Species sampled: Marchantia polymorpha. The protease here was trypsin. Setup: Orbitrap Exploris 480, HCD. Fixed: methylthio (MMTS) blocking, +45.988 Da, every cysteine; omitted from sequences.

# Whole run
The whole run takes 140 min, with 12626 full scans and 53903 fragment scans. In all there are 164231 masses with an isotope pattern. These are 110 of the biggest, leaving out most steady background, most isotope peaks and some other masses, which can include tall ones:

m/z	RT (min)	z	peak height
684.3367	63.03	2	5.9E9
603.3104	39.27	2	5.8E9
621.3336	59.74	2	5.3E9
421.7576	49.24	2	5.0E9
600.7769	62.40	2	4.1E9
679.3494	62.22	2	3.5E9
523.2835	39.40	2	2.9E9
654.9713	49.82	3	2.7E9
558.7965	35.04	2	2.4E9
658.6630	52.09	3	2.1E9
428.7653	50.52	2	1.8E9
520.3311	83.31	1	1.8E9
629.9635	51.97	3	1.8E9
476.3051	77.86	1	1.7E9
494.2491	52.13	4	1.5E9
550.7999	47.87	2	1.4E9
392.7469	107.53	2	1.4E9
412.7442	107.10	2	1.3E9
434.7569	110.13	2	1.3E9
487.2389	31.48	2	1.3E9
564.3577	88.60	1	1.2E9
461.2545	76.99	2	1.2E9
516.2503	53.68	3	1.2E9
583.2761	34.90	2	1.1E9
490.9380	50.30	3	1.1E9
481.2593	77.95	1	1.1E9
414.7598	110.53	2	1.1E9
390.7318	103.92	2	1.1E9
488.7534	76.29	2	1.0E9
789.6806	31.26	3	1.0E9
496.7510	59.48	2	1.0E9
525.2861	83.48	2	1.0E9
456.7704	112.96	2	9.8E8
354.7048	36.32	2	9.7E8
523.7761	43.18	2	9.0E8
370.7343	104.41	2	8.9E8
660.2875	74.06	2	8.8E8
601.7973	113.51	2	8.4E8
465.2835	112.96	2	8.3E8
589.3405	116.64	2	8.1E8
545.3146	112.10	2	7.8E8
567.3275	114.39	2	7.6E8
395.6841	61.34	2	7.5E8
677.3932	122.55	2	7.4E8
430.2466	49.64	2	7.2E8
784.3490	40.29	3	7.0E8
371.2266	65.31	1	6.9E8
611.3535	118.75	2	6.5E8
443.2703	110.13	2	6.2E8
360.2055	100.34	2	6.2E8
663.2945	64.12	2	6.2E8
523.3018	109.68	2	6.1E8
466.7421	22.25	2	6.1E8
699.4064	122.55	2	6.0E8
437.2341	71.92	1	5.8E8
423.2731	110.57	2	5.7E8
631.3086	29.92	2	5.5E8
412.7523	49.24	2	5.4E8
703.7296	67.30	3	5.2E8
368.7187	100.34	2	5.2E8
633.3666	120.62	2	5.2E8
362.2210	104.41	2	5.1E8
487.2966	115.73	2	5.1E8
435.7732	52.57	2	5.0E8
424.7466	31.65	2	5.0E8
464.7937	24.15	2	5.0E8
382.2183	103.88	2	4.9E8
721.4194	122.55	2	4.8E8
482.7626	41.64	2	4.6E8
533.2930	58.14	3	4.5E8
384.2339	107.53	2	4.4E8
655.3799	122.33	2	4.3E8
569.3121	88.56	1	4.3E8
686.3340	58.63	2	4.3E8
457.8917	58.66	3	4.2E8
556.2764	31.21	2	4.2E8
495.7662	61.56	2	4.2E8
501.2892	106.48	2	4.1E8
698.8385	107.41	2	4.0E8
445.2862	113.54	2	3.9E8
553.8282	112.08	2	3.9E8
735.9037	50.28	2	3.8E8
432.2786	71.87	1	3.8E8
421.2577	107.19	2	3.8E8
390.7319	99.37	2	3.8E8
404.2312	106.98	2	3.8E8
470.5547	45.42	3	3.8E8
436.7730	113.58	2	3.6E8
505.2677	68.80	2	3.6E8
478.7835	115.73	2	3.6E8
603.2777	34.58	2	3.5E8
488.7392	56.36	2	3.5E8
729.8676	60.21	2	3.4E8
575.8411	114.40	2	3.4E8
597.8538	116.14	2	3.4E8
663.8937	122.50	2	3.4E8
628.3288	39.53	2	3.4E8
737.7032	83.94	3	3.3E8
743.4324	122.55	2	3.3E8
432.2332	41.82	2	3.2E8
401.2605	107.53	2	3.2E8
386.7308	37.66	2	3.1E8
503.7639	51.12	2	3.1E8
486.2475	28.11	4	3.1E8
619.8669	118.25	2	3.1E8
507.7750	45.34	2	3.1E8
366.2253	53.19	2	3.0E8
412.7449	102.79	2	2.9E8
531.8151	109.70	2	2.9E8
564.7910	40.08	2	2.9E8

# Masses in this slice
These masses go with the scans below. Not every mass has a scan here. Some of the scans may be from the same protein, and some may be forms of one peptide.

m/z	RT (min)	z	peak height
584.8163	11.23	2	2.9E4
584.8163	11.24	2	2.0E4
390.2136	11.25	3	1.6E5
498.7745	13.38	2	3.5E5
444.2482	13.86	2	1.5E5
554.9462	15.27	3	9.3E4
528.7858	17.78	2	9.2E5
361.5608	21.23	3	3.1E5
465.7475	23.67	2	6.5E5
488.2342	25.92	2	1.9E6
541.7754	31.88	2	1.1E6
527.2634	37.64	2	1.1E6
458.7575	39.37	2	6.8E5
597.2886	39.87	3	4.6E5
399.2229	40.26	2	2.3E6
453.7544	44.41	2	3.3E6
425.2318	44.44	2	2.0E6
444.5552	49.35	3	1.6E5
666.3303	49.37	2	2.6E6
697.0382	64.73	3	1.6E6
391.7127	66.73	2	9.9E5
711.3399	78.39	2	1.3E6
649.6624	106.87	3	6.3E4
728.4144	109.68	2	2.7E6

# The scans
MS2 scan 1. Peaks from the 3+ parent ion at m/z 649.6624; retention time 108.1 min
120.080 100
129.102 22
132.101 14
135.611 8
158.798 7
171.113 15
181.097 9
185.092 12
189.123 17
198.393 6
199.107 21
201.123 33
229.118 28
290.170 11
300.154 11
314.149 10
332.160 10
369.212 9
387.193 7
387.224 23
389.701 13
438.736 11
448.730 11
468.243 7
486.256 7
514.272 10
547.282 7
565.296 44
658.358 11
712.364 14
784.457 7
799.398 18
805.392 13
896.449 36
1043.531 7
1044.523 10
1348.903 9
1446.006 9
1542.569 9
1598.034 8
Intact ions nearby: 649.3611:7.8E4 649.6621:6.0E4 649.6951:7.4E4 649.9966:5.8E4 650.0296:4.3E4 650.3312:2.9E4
Fragment ions:
- 468.243: y4
- 565.296: y5
- 712.364: y6
- 799.398: y7
- 896.449: y8
- 448.730: y8++
- 1043.531: y9
- 805.392: b7
- 129.102: y1-H2O
- 547.282: y5-H2O
- 185.092: int(PS)
- 314.149: int(FPS-H2O)
- 332.160: int(FPS)
- 120.080: imm(F)
Best candidate: VM(ox)KPEGFVFPSFPSFSK
How sure: highly likely, 90%

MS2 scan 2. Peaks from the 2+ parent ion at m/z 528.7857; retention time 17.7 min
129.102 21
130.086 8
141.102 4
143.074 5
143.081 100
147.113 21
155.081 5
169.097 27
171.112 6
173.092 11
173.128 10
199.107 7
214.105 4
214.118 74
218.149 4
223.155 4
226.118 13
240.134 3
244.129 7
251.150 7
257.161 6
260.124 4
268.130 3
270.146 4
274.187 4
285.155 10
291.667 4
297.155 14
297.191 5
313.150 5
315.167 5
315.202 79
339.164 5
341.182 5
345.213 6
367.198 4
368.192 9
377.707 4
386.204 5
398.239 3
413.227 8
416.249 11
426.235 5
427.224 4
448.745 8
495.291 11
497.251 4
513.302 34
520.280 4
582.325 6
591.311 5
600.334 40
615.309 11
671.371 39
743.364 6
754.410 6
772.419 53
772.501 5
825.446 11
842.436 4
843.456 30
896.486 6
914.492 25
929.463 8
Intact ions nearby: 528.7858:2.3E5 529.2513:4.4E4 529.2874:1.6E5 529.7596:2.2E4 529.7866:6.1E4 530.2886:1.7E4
Fragment ions:
- 147.113: y1
- 218.149: y2
- 315.202: y3
- 416.249: y4
- 513.302: y5
- 600.334: y6
- 671.371: y7
- 772.419: y8
- 843.456: y9
- 914.492: y10
- 143.081: b2
- 214.118: b3
- 285.155: b4
- 386.204: b5
- 129.102: y1-H2O
- 130.086: y1-NH3
- 297.191: y3-H2O
- 398.239: y4-H2O
- 495.291: y5-H2O
- 582.325: y6-H2O
- 291.667: y6-H2O++
- 754.410: y8-H2O
- 377.707: y8-H2O++
- 825.446: y9-H2O
- 413.227: y9-H2O++
- 896.486: y10-H2O
- 448.745: y10-H2O++
- 368.192: b5-H2O
- 257.161: a4
- 141.102: int(PA-CO)
- 155.081: int(AT-H2O)
- 169.097: int(PA)
- 171.112: int(PT-CO)
- 173.092: int(AT)
- 199.107: int(PT)
- 226.118: int(AAT-H2O)
- 244.129: int(AAT)
- 260.124: int(TAS)
- 270.146: int(TPA)
- 315.167: int(AAAT)
- 367.198: int(PTPA)
Best candidate: AAAATASPTPAK
How sure: almost certain, 99%

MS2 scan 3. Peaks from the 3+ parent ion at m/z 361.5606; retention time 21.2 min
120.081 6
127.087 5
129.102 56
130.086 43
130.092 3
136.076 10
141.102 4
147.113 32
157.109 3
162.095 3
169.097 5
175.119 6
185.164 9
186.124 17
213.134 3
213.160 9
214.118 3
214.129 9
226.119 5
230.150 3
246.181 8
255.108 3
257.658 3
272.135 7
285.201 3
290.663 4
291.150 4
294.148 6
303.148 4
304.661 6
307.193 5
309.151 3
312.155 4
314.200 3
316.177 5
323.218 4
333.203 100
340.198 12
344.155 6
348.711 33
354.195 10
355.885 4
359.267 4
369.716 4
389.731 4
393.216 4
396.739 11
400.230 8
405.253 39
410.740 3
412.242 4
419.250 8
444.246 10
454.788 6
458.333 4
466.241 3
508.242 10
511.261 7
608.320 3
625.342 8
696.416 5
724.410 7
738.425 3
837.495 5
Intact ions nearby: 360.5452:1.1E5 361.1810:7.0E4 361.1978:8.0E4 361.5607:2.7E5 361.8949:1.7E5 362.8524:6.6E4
Fragment ions:
- 147.113: y1
- 246.181: y2
- 359.267: y3
- 458.333: y4
- 323.218: y8+++
- 272.135: b2
- 400.230: b3
- 625.342: b5
- 724.410: b6
- 837.495: b7
- 419.250: b7++
- 129.102: y1-H2O
- 130.086: y1-NH3
- 255.108: b2-NH3
- 608.320: b5-NH3
- 304.661: b5-NH3++
- 354.195: b6-NH3++
- 410.740: b7-NH3++
- 696.416: a6
- 355.885: parent-NH3+++
Best candidate: DRKPQVLVK
How sure: highly likely, 95%

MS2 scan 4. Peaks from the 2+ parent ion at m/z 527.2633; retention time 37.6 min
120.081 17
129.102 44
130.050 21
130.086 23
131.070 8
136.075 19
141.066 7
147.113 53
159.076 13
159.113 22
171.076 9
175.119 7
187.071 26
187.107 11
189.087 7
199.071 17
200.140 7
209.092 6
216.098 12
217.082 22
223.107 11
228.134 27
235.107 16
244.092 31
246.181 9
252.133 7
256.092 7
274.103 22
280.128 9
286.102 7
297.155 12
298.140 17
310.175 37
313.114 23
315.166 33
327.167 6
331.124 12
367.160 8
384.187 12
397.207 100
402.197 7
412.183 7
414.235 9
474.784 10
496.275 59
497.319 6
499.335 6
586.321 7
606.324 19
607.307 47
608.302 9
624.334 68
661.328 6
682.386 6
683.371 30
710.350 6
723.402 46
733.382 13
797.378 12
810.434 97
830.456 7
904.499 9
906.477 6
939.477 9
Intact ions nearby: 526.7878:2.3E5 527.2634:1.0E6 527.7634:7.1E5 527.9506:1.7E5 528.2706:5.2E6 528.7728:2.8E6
Fragment ions:
- 147.113: y1
- 310.175: y2
- 397.207: y3
- 496.275: y4
- 624.334: y5
- 723.402: y6
- 810.434: y7
- 939.477: y8
- 244.092: b3
- 331.124: b4
- 129.102: y1-H2O
- 130.086: y1-NH3
- 606.324: y5-H2O
- 607.307: y5-NH3
- 313.114: b4-H2O
- 412.183: b5-H2O
- 216.098: a3
- 159.076: int(GE-CO)
- 159.113: int(SV-CO)
- 187.071: int(GE)
- 187.107: int(SV)
- 189.087: int(ES-CO)
- 199.071: int(ES-H2O)
- 200.140: int(VQ-CO)
- 217.082: int(ES)
- 228.134: int(VQ)
- 256.092: int(GES-H2O)
- 274.103: int(GES)
- 297.155: int(SVQ-H2O)
- 315.166: int(SVQ)
- 414.235: int(SVQV)
- 136.075: imm(Y)
Best candidate: GGESVQVSYK
How sure: almost certain, 99%

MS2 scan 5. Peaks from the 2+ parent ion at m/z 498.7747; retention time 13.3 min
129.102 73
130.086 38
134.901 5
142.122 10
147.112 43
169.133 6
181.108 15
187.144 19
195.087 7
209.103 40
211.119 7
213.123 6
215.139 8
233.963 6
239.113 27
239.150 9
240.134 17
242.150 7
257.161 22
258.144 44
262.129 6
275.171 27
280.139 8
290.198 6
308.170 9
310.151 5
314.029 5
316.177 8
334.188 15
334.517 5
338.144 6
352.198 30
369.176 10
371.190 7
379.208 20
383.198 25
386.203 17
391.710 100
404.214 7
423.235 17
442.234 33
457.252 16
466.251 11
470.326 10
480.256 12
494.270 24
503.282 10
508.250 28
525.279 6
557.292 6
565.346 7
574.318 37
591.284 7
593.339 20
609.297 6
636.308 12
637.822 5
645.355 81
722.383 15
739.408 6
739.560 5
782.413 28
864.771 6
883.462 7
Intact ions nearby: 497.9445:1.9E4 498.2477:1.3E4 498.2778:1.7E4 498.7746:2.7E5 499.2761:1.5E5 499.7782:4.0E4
Fragment ions:
- 147.112: y1
- 275.171: y2
- 404.214: y3
- 503.282: y4
- 574.318: y5
- 645.355: y6
- 782.413: y7
- 391.710: y7++
- 883.462: y8
- 442.234: y8++
- 215.139: b2
- 352.198: b3
- 423.235: b4
- 494.270: b5
- 593.339: b6
- 722.383: b7
- 129.102: y1-H2O
- 130.086: y1-NH3
- 257.161: y2-H2O
- 258.144: y2-NH3
- 386.203: y3-H2O
- 557.292: y5-NH3
- 383.198: y7-NH3++
- 334.188: b3-H2O
- 187.144: a2
- 565.346: a6
- 181.108: int(HA-CO)
- 209.103: int(HA)
- 211.119: int(TH-CO)
- 239.113: int(TH)
- 242.150: int(AAV)
- 280.139: int(HAA)
- 310.151: int(THA)
- 371.190: int(AAVE)
- 379.208: int(HAAV)
Best candidate: LTHAAVEQK
How sure: almost certain, 99%

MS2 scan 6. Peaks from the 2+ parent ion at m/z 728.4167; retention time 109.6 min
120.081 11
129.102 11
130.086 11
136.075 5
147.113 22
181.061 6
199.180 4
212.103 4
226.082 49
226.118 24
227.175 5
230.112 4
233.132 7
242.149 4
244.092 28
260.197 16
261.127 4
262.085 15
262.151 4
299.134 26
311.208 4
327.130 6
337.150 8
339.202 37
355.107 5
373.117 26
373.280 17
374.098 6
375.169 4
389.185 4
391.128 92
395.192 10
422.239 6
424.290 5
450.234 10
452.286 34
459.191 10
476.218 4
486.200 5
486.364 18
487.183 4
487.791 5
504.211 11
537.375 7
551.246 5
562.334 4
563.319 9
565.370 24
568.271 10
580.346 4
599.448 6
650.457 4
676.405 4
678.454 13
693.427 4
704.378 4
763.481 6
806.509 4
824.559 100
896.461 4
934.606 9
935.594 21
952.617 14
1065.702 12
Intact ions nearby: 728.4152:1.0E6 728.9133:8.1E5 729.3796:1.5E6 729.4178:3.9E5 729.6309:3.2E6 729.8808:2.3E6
Fragment ions:
- 147.113: y1
- 260.197: y2
- 373.280: y3
- 486.364: y4
- 599.448: y5
- 824.559: y7
- 952.617: y8
- 1065.702: y9
- 244.092: b2
- 391.128: b3
- 504.211: b4
- 129.102: y1-H2O
- 130.086: y1-NH3
- 935.594: y8-NH3
- 226.082: b2-H2O
- 327.130: b3-CH4SO
- 373.117: b3-H2O
- 374.098: b3-NH3
- 486.200: b4-H2O
- 487.183: b4-NH3
- 568.271: b5-CH4SO
- 476.218: a4
- 199.180: int(II-CO)
- 226.118: int(QP)
- 227.175: int(II)
- 233.132: int(M(ox)L-CO)
- 242.149: int(LQ)
- 261.127: int(M(ox)L)
- 262.085: int(NM(ox))
- 339.202: int(LQP)
- 375.169: int(NM(ox)L)
- 389.185: int(M(ox)LQ)
- 452.286: int(PQII)
- 565.370: int(PQIIL)
- 678.454: int(PQIILL)
Best candidate: (ac)-SNM(ox)LQPQIILLK
How sure: almost certain, 99%

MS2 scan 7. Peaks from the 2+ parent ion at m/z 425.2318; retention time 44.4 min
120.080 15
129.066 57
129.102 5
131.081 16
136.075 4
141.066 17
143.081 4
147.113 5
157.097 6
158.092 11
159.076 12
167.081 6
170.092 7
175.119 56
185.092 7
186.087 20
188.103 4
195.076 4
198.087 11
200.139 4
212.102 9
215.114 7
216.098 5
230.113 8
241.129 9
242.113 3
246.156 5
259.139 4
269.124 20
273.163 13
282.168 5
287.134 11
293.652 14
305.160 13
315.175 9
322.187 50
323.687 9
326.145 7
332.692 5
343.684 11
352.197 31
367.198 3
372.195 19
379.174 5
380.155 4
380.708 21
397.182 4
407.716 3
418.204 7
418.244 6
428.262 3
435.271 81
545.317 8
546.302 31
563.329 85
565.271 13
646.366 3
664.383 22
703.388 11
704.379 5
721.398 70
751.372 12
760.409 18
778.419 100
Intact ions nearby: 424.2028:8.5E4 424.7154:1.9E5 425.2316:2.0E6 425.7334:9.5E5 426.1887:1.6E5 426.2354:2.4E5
Fragment ions:
- 175.119: y1
- 322.187: y2
- 435.271: y3
- 563.329: y4
- 282.168: y4++
- 664.383: y5
- 332.692: y5++
- 721.398: y6
- 778.419: y7
- 129.066: b2
- 186.087: b3
- 287.134: b4
- 305.160: y2-NH3
- 418.244: y3-NH3
- 545.317: y4-H2O
- 546.302: y4-NH3
- 646.366: y5-H2O
- 323.687: y5-H2O++
- 703.388: y6-H2O
- 352.197: y6-H2O++
- 760.409: y7-H2O
- 380.708: y7-H2O++
- 269.124: b4-H2O
- 397.182: b5-H2O
- 158.092: a3
- 259.139: a4
- 131.081: int(GT-CO)
- 141.066: int(GT-H2O)
- 159.076: int(GT)
- 198.087: int(GGT-H2O)
- 212.102: int(TQ-H2O)
- 216.098: int(GGT)
- 230.113: int(TQ)
- 120.080: imm(F)
Best candidate: AGGTQLFR
How sure: almost certain, 99%

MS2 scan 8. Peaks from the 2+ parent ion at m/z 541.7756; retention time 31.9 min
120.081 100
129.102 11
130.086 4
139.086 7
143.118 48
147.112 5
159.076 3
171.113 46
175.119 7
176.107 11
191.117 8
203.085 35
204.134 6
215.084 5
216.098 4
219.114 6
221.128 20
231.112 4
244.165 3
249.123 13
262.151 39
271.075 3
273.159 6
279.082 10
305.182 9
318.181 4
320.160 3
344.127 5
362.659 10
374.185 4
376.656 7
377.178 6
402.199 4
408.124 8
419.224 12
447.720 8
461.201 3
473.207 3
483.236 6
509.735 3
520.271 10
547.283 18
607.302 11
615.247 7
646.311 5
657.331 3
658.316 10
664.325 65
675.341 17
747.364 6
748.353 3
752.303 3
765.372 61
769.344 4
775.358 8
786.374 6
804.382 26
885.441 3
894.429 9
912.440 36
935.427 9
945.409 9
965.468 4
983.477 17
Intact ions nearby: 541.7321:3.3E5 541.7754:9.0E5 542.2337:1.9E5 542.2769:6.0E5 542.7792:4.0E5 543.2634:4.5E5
Fragment ions:
- 147.112: y1
- 204.134: y2
- 305.182: y3
- 520.271: y5
- 607.302: y6
- 765.372: y8
- 912.440: y9
- 983.477: y10
- 171.113: b2
- 318.181: b3
- 419.224: b4
- 664.325: b7
- 129.102: y1-H2O
- 130.086: y1-NH3
- 402.199: y4-NH3
- 747.364: y8-H2O
- 374.185: y8-H2O++
- 894.429: y9-H2O
- 447.720: y9-H2O++
- 965.468: y10-H2O
- 483.236: y10-H2O++
- 646.311: b7-H2O
- 143.118: a2
- 159.076: int(TG)
- 191.117: int(AF-CO)
- 216.098: int(TN)
- 219.114: int(AF)
- 221.128: int(FT-CO)
- 231.112: int(FT-H2O)
- 249.123: int(FT)
- 320.160: int(AFT)
- 120.081: imm(F)
Best candidate: VAFTGSTNTGK
How sure: almost certain, 99%

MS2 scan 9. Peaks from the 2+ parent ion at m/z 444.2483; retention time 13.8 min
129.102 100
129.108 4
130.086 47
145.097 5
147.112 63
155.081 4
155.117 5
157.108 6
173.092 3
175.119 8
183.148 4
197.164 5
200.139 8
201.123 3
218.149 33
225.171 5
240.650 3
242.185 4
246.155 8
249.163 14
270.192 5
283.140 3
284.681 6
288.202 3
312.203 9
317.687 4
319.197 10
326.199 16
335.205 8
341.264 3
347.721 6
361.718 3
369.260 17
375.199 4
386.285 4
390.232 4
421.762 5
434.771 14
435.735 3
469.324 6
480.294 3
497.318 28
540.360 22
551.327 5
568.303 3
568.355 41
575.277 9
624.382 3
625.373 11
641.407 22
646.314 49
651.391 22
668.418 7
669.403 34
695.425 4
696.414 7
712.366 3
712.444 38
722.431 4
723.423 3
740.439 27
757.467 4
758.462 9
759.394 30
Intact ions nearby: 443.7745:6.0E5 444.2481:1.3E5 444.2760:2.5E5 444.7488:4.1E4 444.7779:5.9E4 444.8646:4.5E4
Fragment ions:
- 175.119: y1
- 246.155: y2
- 375.199: y3
- 575.277: y5
- 646.314: y6
- 759.394: y7
- 242.185: b2
- 157.108: y1-H2O
- 435.735: parent-NH3++
Best candidate: KLAAEEAR
How sure: highly likely, 90%
Likely interfering peptide: RIVQATAK/2 at m/z 443.77, with y1 147.112, y2 218.149, b2 270.192, y3 319.197, b3 369.260, y4 390.232, b4 497.318, b5 568.355, b6 669.403, b7 740.439

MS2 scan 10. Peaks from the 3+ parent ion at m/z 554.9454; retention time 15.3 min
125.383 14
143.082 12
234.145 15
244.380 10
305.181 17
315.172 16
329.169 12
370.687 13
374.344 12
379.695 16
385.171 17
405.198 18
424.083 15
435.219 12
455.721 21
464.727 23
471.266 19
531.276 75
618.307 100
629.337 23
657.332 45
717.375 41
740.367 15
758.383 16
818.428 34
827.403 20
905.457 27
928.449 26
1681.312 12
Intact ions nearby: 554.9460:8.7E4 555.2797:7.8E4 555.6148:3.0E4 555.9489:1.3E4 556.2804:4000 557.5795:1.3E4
Fragment ions:
- 234.145: y2
- 305.181: y3
- 531.276: y5
- 618.307: y6
- 717.375: y7
- 818.428: y8
- 905.457: y9
- 471.266: b4
- 657.332: b6
- 329.169: b6++
- 758.383: b7
- 379.695: b7++
- 740.367: b7-H2O
- 370.687: b7-H2O++
- 827.403: b8-H2O
- 928.449: b9-H2O
- 464.727: b9-H2O++
- 629.337: a6
- 385.171: int(SPEA)
Best candidate: RKADGETSTVSPEASK
How sure: almost certain, 99%

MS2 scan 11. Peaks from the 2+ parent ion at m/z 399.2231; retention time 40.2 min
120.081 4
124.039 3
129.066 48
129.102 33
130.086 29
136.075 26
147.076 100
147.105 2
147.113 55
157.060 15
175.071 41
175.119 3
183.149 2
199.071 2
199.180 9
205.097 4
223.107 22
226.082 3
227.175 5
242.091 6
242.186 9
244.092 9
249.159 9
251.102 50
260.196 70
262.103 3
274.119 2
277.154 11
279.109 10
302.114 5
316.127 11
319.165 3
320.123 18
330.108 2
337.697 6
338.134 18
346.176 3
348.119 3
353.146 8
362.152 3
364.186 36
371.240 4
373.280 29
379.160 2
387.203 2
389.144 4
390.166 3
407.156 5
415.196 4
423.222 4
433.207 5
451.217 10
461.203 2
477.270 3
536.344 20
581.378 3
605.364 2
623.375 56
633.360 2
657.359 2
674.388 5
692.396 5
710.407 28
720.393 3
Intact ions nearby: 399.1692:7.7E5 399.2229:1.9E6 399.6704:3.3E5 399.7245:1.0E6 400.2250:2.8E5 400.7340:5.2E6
Fragment ions:
- 147.113: y1
- 260.196: y2
- 373.280: y3
- 536.344: y4
- 623.375: y5
- 710.407: y6
- 175.071: b2
- 262.103: b3
- 129.102: y1-H2O
- 130.086: y1-NH3
- 242.186: y2-H2O
- 605.364: y5-H2O
- 692.396: y6-H2O
- 157.060: b2-H2O
- 244.092: b3-H2O
- 407.156: b4-H2O
- 147.076: a2
- 199.180: int(IL-CO)
- 223.107: int(SY-CO)
- 227.175: int(IL)
- 249.159: int(YI-CO)
- 251.102: int(SY)
- 277.154: int(YI)
- 320.123: int(SSY-H2O)
- 338.134: int(SSY)
- 346.176: int(SYI-H2O)
- 364.186: int(SYI)
- 451.217: int(SSYI)
- 477.270: int(SYIL)
- 136.075: imm(Y)
Best candidate: SSSYILK
How sure: almost certain, 99%

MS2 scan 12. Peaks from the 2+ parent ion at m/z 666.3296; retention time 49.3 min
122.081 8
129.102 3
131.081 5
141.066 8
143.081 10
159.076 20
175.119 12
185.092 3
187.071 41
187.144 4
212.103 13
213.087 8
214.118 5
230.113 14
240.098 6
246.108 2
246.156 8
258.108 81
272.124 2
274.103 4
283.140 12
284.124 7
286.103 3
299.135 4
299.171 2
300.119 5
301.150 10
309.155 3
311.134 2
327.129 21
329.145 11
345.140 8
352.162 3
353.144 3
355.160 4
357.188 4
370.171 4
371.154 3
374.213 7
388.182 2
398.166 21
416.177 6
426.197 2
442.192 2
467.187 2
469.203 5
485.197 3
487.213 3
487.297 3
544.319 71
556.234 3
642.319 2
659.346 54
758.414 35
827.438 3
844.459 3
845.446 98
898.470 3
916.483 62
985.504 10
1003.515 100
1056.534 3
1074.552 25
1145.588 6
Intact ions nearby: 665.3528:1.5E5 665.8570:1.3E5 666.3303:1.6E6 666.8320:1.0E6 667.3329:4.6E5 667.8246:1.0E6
Fragment ions:
- 175.119: y1
- 246.156: y2
- 374.213: y3
- 487.297: y4
- 544.319: y5
- 659.346: y6
- 758.414: y7
- 845.446: y8
- 916.483: y9
- 1003.515: y10
- 1074.552: y11
- 1145.588: y12
- 187.071: b2
- 258.108: b3
- 329.145: b4
- 416.177: b5
- 487.213: b6
- 357.188: y3-NH3
- 642.319: y6-NH3
- 827.438: y8-H2O
- 898.470: y9-H2O
- 985.504: y10-H2O
- 1056.534: y11-H2O
- 240.098: b3-H2O
- 311.134: b4-H2O
- 398.166: b5-H2O
- 469.203: b6-H2O
- 556.234: b7-H2O
- 159.076: a2
- 230.113: a3
- 301.150: a4
- 388.182: a5
- 143.081: int(AA)
- 246.108: int(SAS)
- 272.124: int(VDG)
- 299.171: int(GLQ)
- 345.140: int(DAAS)
Best candidate: ADAASASVDGLQAR
How sure: almost certain, 99%

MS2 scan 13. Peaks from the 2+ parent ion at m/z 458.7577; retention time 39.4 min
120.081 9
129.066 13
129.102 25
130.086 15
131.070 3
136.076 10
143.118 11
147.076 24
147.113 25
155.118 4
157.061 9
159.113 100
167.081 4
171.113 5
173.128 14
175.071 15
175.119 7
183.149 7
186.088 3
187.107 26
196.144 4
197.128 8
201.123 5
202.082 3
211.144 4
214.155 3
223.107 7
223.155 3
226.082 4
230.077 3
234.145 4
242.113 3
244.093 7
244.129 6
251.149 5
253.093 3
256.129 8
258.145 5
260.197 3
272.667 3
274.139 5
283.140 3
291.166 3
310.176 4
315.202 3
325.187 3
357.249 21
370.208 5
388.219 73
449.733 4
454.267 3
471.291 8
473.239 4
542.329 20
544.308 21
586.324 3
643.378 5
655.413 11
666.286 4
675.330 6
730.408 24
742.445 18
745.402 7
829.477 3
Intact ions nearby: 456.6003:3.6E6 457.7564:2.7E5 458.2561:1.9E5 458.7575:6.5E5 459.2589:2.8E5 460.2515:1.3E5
Fragment ions:
- 147.113: y1
- 234.145: y2
- 291.166: y3
- 388.219: y4
- 544.308: y6
- 643.378: y7
- 730.408: y8
- 829.477: y9
- 187.107: b2
- 274.139: b3
- 129.102: y1-H2O
- 130.086: y1-NH3
- 370.208: y4-H2O
- 256.129: b3-H2O
- 159.113: a2
- 197.128: int(VP)
- 242.113: int(PGS)
- 244.129: int(SVG)
Best candidate: SVSVGVPGSK
How sure: almost certain, 99%

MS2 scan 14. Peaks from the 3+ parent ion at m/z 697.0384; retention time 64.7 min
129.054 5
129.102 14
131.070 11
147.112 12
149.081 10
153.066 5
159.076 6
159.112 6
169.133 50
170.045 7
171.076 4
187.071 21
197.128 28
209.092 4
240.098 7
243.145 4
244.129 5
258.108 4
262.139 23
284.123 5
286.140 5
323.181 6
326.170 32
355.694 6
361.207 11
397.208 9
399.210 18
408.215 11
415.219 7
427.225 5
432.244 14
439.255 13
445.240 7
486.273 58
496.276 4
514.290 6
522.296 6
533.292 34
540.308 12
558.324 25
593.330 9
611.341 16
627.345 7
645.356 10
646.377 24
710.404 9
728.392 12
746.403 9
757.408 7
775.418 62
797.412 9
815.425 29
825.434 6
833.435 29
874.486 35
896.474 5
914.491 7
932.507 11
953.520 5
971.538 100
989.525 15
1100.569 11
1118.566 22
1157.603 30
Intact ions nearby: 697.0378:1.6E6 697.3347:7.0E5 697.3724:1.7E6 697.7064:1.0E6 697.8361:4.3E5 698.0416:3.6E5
Fragment ions:
- 147.112: y1
- 262.139: y2
- 361.207: y3
- 432.244: y4
- 533.292: y5
- 646.377: y6
- 775.418: y7
- 874.486: y8
- 971.538: y9
- 486.273: y9++
- 1157.603: y11
- 243.145: b2
- 445.240: b4
- 558.324: b5
- 645.356: b6
- 323.181: b6++
- 746.403: b7
- 833.435: b8
- 932.507: b9
- 989.525: b10
- 1118.566: b11
- 914.491: b18++
- 129.102: y1-H2O
- 244.129: y2-H2O
- 415.219: y4-NH3
- 757.408: y7-H2O
- 953.520: y9-H2O
- 427.225: b4-H2O
- 540.308: b5-H2O
- 627.345: b6-H2O
- 728.392: b7-H2O
- 815.425: b8-H2O
- 408.215: b8-H2O++
- 159.076: int(GE-CO)
- 169.133: int(PV-CO)
- 187.071: int(GE)
- 197.128: int(PV)
- 284.123: int(GEP)
- 286.140: int(VGE)
- 326.170: int(EPV)
- 439.255: int(PVEI)
- 611.341: int(PVEITA)
Best candidate: KNTTISTSVGEPVEITAVDK
How sure: almost certain, 99%

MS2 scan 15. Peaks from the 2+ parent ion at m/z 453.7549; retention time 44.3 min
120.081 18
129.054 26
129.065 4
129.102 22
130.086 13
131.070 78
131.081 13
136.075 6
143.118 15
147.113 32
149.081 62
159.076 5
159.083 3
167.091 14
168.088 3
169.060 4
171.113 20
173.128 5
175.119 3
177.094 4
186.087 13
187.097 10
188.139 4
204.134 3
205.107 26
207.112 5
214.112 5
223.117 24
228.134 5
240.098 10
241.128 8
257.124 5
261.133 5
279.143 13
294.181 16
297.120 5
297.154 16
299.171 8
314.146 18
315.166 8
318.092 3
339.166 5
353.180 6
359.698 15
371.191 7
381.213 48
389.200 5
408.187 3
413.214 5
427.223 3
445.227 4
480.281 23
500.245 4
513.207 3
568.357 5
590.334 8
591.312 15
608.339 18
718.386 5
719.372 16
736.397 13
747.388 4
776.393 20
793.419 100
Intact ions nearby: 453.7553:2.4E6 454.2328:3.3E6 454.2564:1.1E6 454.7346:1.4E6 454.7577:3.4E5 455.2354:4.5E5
Fragment ions:
- 147.113: y1
- 294.181: y2
- 381.213: y3
- 480.281: y4
- 608.339: y5
- 736.397: y6
- 793.419: y7
- 171.113: b2
- 299.171: b3
- 129.102: y1-H2O
- 130.086: y1-NH3
- 590.334: y5-H2O
- 591.312: y5-NH3
- 718.386: y6-H2O
- 719.372: y6-NH3
- 359.698: y6-H2O++
- 776.393: y7-NH3
- 143.118: a2
- 186.087: int(GQ)
- 228.134: int(QV)
- 257.124: int(QQ)
- 297.154: int(QVS-H2O)
- 314.146: int(GQQ)
- 315.166: int(QVS)
- 413.214: int(GQQV)
- 120.081: imm(F)
Best candidate: LGQQVSFK
How sure: almost certain, 99%

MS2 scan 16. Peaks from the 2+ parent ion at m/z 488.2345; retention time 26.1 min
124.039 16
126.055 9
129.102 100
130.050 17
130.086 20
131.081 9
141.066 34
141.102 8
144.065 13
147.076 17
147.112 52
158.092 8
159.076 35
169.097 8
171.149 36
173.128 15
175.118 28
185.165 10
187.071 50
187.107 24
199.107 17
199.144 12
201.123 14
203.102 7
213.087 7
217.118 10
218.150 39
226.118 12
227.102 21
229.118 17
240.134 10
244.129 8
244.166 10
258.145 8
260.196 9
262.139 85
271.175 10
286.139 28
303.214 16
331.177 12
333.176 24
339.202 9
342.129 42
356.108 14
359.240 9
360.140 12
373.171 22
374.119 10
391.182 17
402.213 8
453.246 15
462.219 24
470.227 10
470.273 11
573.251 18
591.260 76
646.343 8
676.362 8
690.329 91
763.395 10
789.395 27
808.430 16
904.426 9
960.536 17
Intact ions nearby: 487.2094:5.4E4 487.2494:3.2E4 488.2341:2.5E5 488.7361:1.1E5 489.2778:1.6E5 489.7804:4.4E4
Fragment ions:
- 147.112: y1
- 218.150: y2
- 333.176: y3
- 462.219: y4
- 591.260: y5
- 690.329: y6
- 789.395: y7
- 904.426: y8
- 187.071: b2
- 286.139: b3
- 129.102: y1-H2O
- 130.086: y1-NH3
- 201.123: y2-NH3
- 573.251: y5-H2O
- 159.076: a2
- 258.145: a3
- 356.108: int(EED-H2O)
- 374.119: int(EED)
Best candidate: ADVVEEDAK
How sure: almost certain, 99%

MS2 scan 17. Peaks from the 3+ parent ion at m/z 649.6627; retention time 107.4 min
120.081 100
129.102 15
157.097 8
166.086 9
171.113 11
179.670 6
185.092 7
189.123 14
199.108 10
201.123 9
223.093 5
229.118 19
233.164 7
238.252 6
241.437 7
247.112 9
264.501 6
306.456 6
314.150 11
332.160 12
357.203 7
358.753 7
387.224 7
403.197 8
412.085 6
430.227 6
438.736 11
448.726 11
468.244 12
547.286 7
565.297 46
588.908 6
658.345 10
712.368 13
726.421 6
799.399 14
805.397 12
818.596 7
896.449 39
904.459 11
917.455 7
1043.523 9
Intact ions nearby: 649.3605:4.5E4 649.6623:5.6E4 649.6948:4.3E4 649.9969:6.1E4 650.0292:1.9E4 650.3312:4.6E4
The same precursor as scan 1. The peaks in common include that scan's b7, y4, y5, y6, y7, y8, y8++ and y9.
Fragment ions:
- 468.244: y4
- 565.297: y5
- 712.368: y6
- 799.399: y7
- 896.449: y8
- 448.726: y8++
- 1043.523: y9
- 247.112: b2
- 805.397: b7
- 403.197: b7++
- 904.459: b8
- 129.102: y1-H2O
- 547.286: y5-H2O
- 157.097: int(PS-CO)
- 185.092: int(PS)
- 314.150: int(FPS-H2O)
- 332.160: int(FPS)
- 120.081: imm(F)
Best candidate: VM(ox)KPEGFVFPSFPSFSK
How sure: almost certain, 99%

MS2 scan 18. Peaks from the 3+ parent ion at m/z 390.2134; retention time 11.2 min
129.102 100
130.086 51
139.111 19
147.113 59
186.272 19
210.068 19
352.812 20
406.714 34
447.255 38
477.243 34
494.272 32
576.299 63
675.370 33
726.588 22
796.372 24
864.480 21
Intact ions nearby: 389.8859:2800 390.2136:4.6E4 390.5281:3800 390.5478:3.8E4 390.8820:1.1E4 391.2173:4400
Fragment ions:
- 147.113: y1
- 447.255: y5
- 576.299: y6
- 675.370: y7
- 406.714: y8++
- 494.272: b4
- 129.102: y1-H2O
- 130.086: y1-NH3
- 477.243: b4-NH3
Best candidate: KVEHVESGGVK
How sure: highly likely, 95%

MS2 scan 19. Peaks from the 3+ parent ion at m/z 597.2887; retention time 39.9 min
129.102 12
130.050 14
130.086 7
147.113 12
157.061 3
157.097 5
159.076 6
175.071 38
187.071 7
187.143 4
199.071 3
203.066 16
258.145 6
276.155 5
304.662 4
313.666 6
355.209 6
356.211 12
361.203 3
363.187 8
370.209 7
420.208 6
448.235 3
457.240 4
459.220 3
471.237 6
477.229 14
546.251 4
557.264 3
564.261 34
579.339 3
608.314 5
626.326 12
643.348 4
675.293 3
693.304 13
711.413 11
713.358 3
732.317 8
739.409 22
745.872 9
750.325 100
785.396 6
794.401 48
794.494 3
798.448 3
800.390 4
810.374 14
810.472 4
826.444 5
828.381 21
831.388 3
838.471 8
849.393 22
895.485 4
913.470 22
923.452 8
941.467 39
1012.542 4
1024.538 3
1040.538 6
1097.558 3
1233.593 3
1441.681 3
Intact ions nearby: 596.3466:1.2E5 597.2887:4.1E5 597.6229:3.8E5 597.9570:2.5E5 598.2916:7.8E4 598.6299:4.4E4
Fragment ions:
- 147.113: y1
- 276.155: y2
- 363.187: y3
- 420.208: y4
- 477.229: y5
- 564.261: y6
- 693.304: y7
- 750.325: y8
- 849.393: y9
- 1233.593: y13
- 745.872: y15++
- 794.401: y16++
- 203.066: b2
- 557.264: b5
- 828.381: b8
- 941.467: b9
- 471.237: b9++
- 1040.538: b10
- 1097.558: b11
- 129.102: y1-H2O
- 130.086: y1-NH3
- 258.145: y2-H2O
- 459.220: y5-H2O
- 546.251: y6-H2O
- 675.293: y7-H2O
- 732.317: y8-H2O
- 831.388: y9-H2O
- 785.396: y16-H2O++
- 810.374: b8-H2O
- 923.452: b9-H2O
- 175.071: a2
- 800.390: a8
- 913.470: a9
- 1012.542: a10
- 157.097: int(VG)
- 159.076: int(GE-CO)
- 187.071: int(GE)
- 355.209: int(PTR)
- 626.326: int(PTRPSS)
Best candidate: DSPTRPSSLVGESGGSEK
How sure: almost certain, 99%

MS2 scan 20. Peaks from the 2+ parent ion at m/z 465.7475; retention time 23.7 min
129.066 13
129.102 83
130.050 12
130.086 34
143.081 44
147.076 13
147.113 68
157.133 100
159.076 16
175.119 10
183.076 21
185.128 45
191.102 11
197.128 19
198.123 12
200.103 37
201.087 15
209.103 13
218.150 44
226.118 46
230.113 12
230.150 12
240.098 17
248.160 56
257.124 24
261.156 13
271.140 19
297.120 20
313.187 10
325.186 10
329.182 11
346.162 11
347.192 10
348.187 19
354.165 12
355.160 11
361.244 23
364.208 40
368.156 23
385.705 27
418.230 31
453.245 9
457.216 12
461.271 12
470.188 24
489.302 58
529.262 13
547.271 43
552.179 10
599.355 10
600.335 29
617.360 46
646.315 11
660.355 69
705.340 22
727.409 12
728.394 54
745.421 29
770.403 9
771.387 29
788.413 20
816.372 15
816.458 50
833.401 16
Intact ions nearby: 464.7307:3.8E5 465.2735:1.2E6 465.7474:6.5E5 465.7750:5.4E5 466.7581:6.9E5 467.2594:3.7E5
Fragment ions:
- 147.113: y1
- 218.150: y2
- 347.192: y3
- 418.230: y4
- 547.271: y5
- 660.355: y6
- 788.413: y7
- 143.081: b2
- 271.140: b3
- 129.102: y1-H2O
- 130.086: y1-NH3
- 329.182: y3-H2O
- 529.262: y5-H2O
- 770.403: y7-H2O
- 771.387: y7-NH3
- 385.705: y7-H2O++
- 313.187: int(AQL)
Best candidate: AAQLEAEAK
How sure: almost certain, 99%

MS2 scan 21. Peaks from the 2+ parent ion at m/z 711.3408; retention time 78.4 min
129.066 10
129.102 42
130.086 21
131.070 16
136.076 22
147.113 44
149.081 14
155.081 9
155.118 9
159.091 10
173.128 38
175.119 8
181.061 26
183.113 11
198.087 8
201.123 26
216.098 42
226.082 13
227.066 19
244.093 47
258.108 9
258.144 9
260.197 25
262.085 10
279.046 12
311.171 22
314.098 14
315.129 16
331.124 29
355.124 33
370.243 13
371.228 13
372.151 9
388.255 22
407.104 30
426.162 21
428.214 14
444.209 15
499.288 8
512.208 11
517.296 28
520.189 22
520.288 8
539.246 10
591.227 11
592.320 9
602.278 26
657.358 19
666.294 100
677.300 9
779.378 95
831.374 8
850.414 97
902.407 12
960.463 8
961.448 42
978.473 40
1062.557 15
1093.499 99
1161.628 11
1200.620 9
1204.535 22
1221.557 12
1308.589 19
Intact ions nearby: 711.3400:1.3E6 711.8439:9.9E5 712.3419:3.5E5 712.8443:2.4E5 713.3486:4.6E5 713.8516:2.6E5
Fragment ions:
- 147.113: y1
- 260.197: y2
- 388.255: y3
- 517.296: y4
- 666.294: y5
- 779.378: y6
- 850.414: y7
- 978.473: y8
- 1093.499: y9
- 1221.557: y10
- 1308.589: y11
- 201.123: b2
- 444.209: b4
- 129.102: y1-H2O
- 130.086: y1-NH3
- 370.243: y3-H2O
- 371.228: y3-NH3
- 499.288: y4-H2O
- 960.463: y8-H2O
- 961.448: y8-NH3
- 1204.535: y10-NH3
- 602.278: y10-H2O++
- 183.113: b2-H2O
- 311.171: b3-H2O
- 173.128: a2
- 198.087: int(SQ-H2O)
- 216.098: int(SQ)
- 244.093: int(QD)
- 258.108: int(EQ)
- 279.046: int(CE)
- 315.129: int(DQA)
- 331.124: int(SQD)
- 372.151: int(QDQ)
- 407.104: int(CEQ)
- 428.214: int(DQAL)
- 520.189: int(LCEQ)
Best candidate: LSQDQALCEQLK
How sure: almost certain, 99%

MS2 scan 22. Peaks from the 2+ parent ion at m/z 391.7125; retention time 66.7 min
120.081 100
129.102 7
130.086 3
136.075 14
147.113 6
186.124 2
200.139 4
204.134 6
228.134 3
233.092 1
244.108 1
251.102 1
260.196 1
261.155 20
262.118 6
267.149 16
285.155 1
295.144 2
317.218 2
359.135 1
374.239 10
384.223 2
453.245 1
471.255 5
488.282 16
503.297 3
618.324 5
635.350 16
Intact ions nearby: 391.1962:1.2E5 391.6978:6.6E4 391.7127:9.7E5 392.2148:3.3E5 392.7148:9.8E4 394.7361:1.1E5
Fragment ions:
- 147.113: y1
- 204.134: y2
- 261.155: y3
- 374.239: y4
- 488.282: y5
- 635.350: y6
- 295.144: b2
- 129.102: y1-H2O
- 130.086: y1-NH3
- 186.124: y2-H2O
- 471.255: y5-NH3
- 618.324: y6-NH3
- 267.149: a2
- 200.139: int(NL-CO)
- 228.134: int(NL)
- 262.118: int(FN)
- 285.155: int(NLG)
- 120.081: imm(F)
Best candidate: FFNLGGK
How sure: almost certain, 99%

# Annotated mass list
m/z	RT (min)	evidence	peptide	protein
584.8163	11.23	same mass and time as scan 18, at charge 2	KVEHVESGGVK	Uncharacterized protein (A0A176VCU5)
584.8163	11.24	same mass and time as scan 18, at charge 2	KVEHVESGGVK	Uncharacterized protein (A0A176VCU5)
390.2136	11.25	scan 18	KVEHVESGGVK	Uncharacterized protein (A0A176VCU5)
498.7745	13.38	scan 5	LTHAAVEQK	UspA domain-containing protein (A0A176W1T9)
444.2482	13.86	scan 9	KLAAEEAR	NAD(P)-binding domain-containing protein (A0A176VIE5)
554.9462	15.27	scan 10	RKADGETSTVSPEASK	Uncharacterized protein (A0A176VCU5)
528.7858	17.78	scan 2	AAAATASPTPAK	NAD(P)-binding domain-containing protein (A0A176VIE5)
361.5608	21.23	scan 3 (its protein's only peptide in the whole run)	DRKPQVLVK	RING-type E3 ubiquitin transferase (A0A176WCU7) (rests on one peptide)
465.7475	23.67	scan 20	AAQLEAEAK	NAD(P)-binding domain-containing protein (A0A176VIE5)
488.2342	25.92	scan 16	ADVVEEDAK	RING-type domain-containing protein (A0AAF6B4E7)
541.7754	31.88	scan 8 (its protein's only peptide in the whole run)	VAFTGSTNTGK	Aldehyde dehydrogenase domain-containing protein (A0AAF6B1U3) (rests on one peptide)
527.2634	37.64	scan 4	GGESVQVSYK	RING-type domain-containing protein (A0AAF6B4E7)
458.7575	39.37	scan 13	SVSVGVPGSK	Uncharacterized protein (A0A176VCU5)
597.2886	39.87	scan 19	DSPTRPSSLVGESGGSEK	NAD-dependent epimerase/dehydratase domain-containing protein (A0A176WNV3)
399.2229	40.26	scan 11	SSSYILK	RING-type domain-containing protein (A0AAF6B4E7)
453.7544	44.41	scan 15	LGQQVSFK	NAD(P)-binding domain-containing protein (A0A176VIE5)
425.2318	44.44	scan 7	AGGTQLFR	NAD(P)-binding domain-containing protein (A0A176VIE5)
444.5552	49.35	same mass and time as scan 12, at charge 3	ADAASASVDGLQAR	NAD(P)-binding domain-containing protein (A0A176VIE5)
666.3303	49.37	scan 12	ADAASASVDGLQAR	NAD(P)-binding domain-containing protein (A0A176VIE5)
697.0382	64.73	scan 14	KNTTISTSVGEPVEITAVDK	RING-type domain-containing protein (A0AAF6B4E7)
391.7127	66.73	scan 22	FFNLGGK	NAD(P)-binding domain-containing protein (A0A176VIE5)
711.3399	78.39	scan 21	LSQDQALCEQLK	UspA domain-containing protein (A0A176W1T9)
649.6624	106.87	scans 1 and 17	VM(ox)KPEGFVFPSFPSFSK	NAD(P)-binding domain-containing protein (A0A176VIE5)
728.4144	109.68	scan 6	(ac)-SNM(ox)LQPQIILLK	T-complex protein 1 subunit eta (A0A176WS04)

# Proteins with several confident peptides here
- Scans 1, 2, 7, 9, 12, 15, 17, 20 and 22: 8 peptides of NAD(P)-binding domain-containing protein (AXG93_960s1210, A0A176VIE5). These scans cover residues 102-109, 138-144, 481-497, 509-522, 538-545, 571-587 and 599-610 of its 630 residues.
- Scans 4, 11, 14 and 16: 4 peptides of RING-type domain-containing protein (Mp_3g24630, A0AAF6B4E7). These scans cover residues 626-634, 656-675, 691-697 and 989-998 of its 1014 residues.
- Scans 5 and 21: 2 peptides of UspA domain-containing protein (AXG93_3817s1360, A0A176W1T9). These scans cover residues 227-238 and 261-269 of its 313 residues.
- Scans 10, 13 and 18: 3 peptides of Uncharacterized protein (AXG93_2727s1190, A0A176VCU5). These scans cover residues 987-996, 1979-1994 and 2713-2723 of its 2902 residues.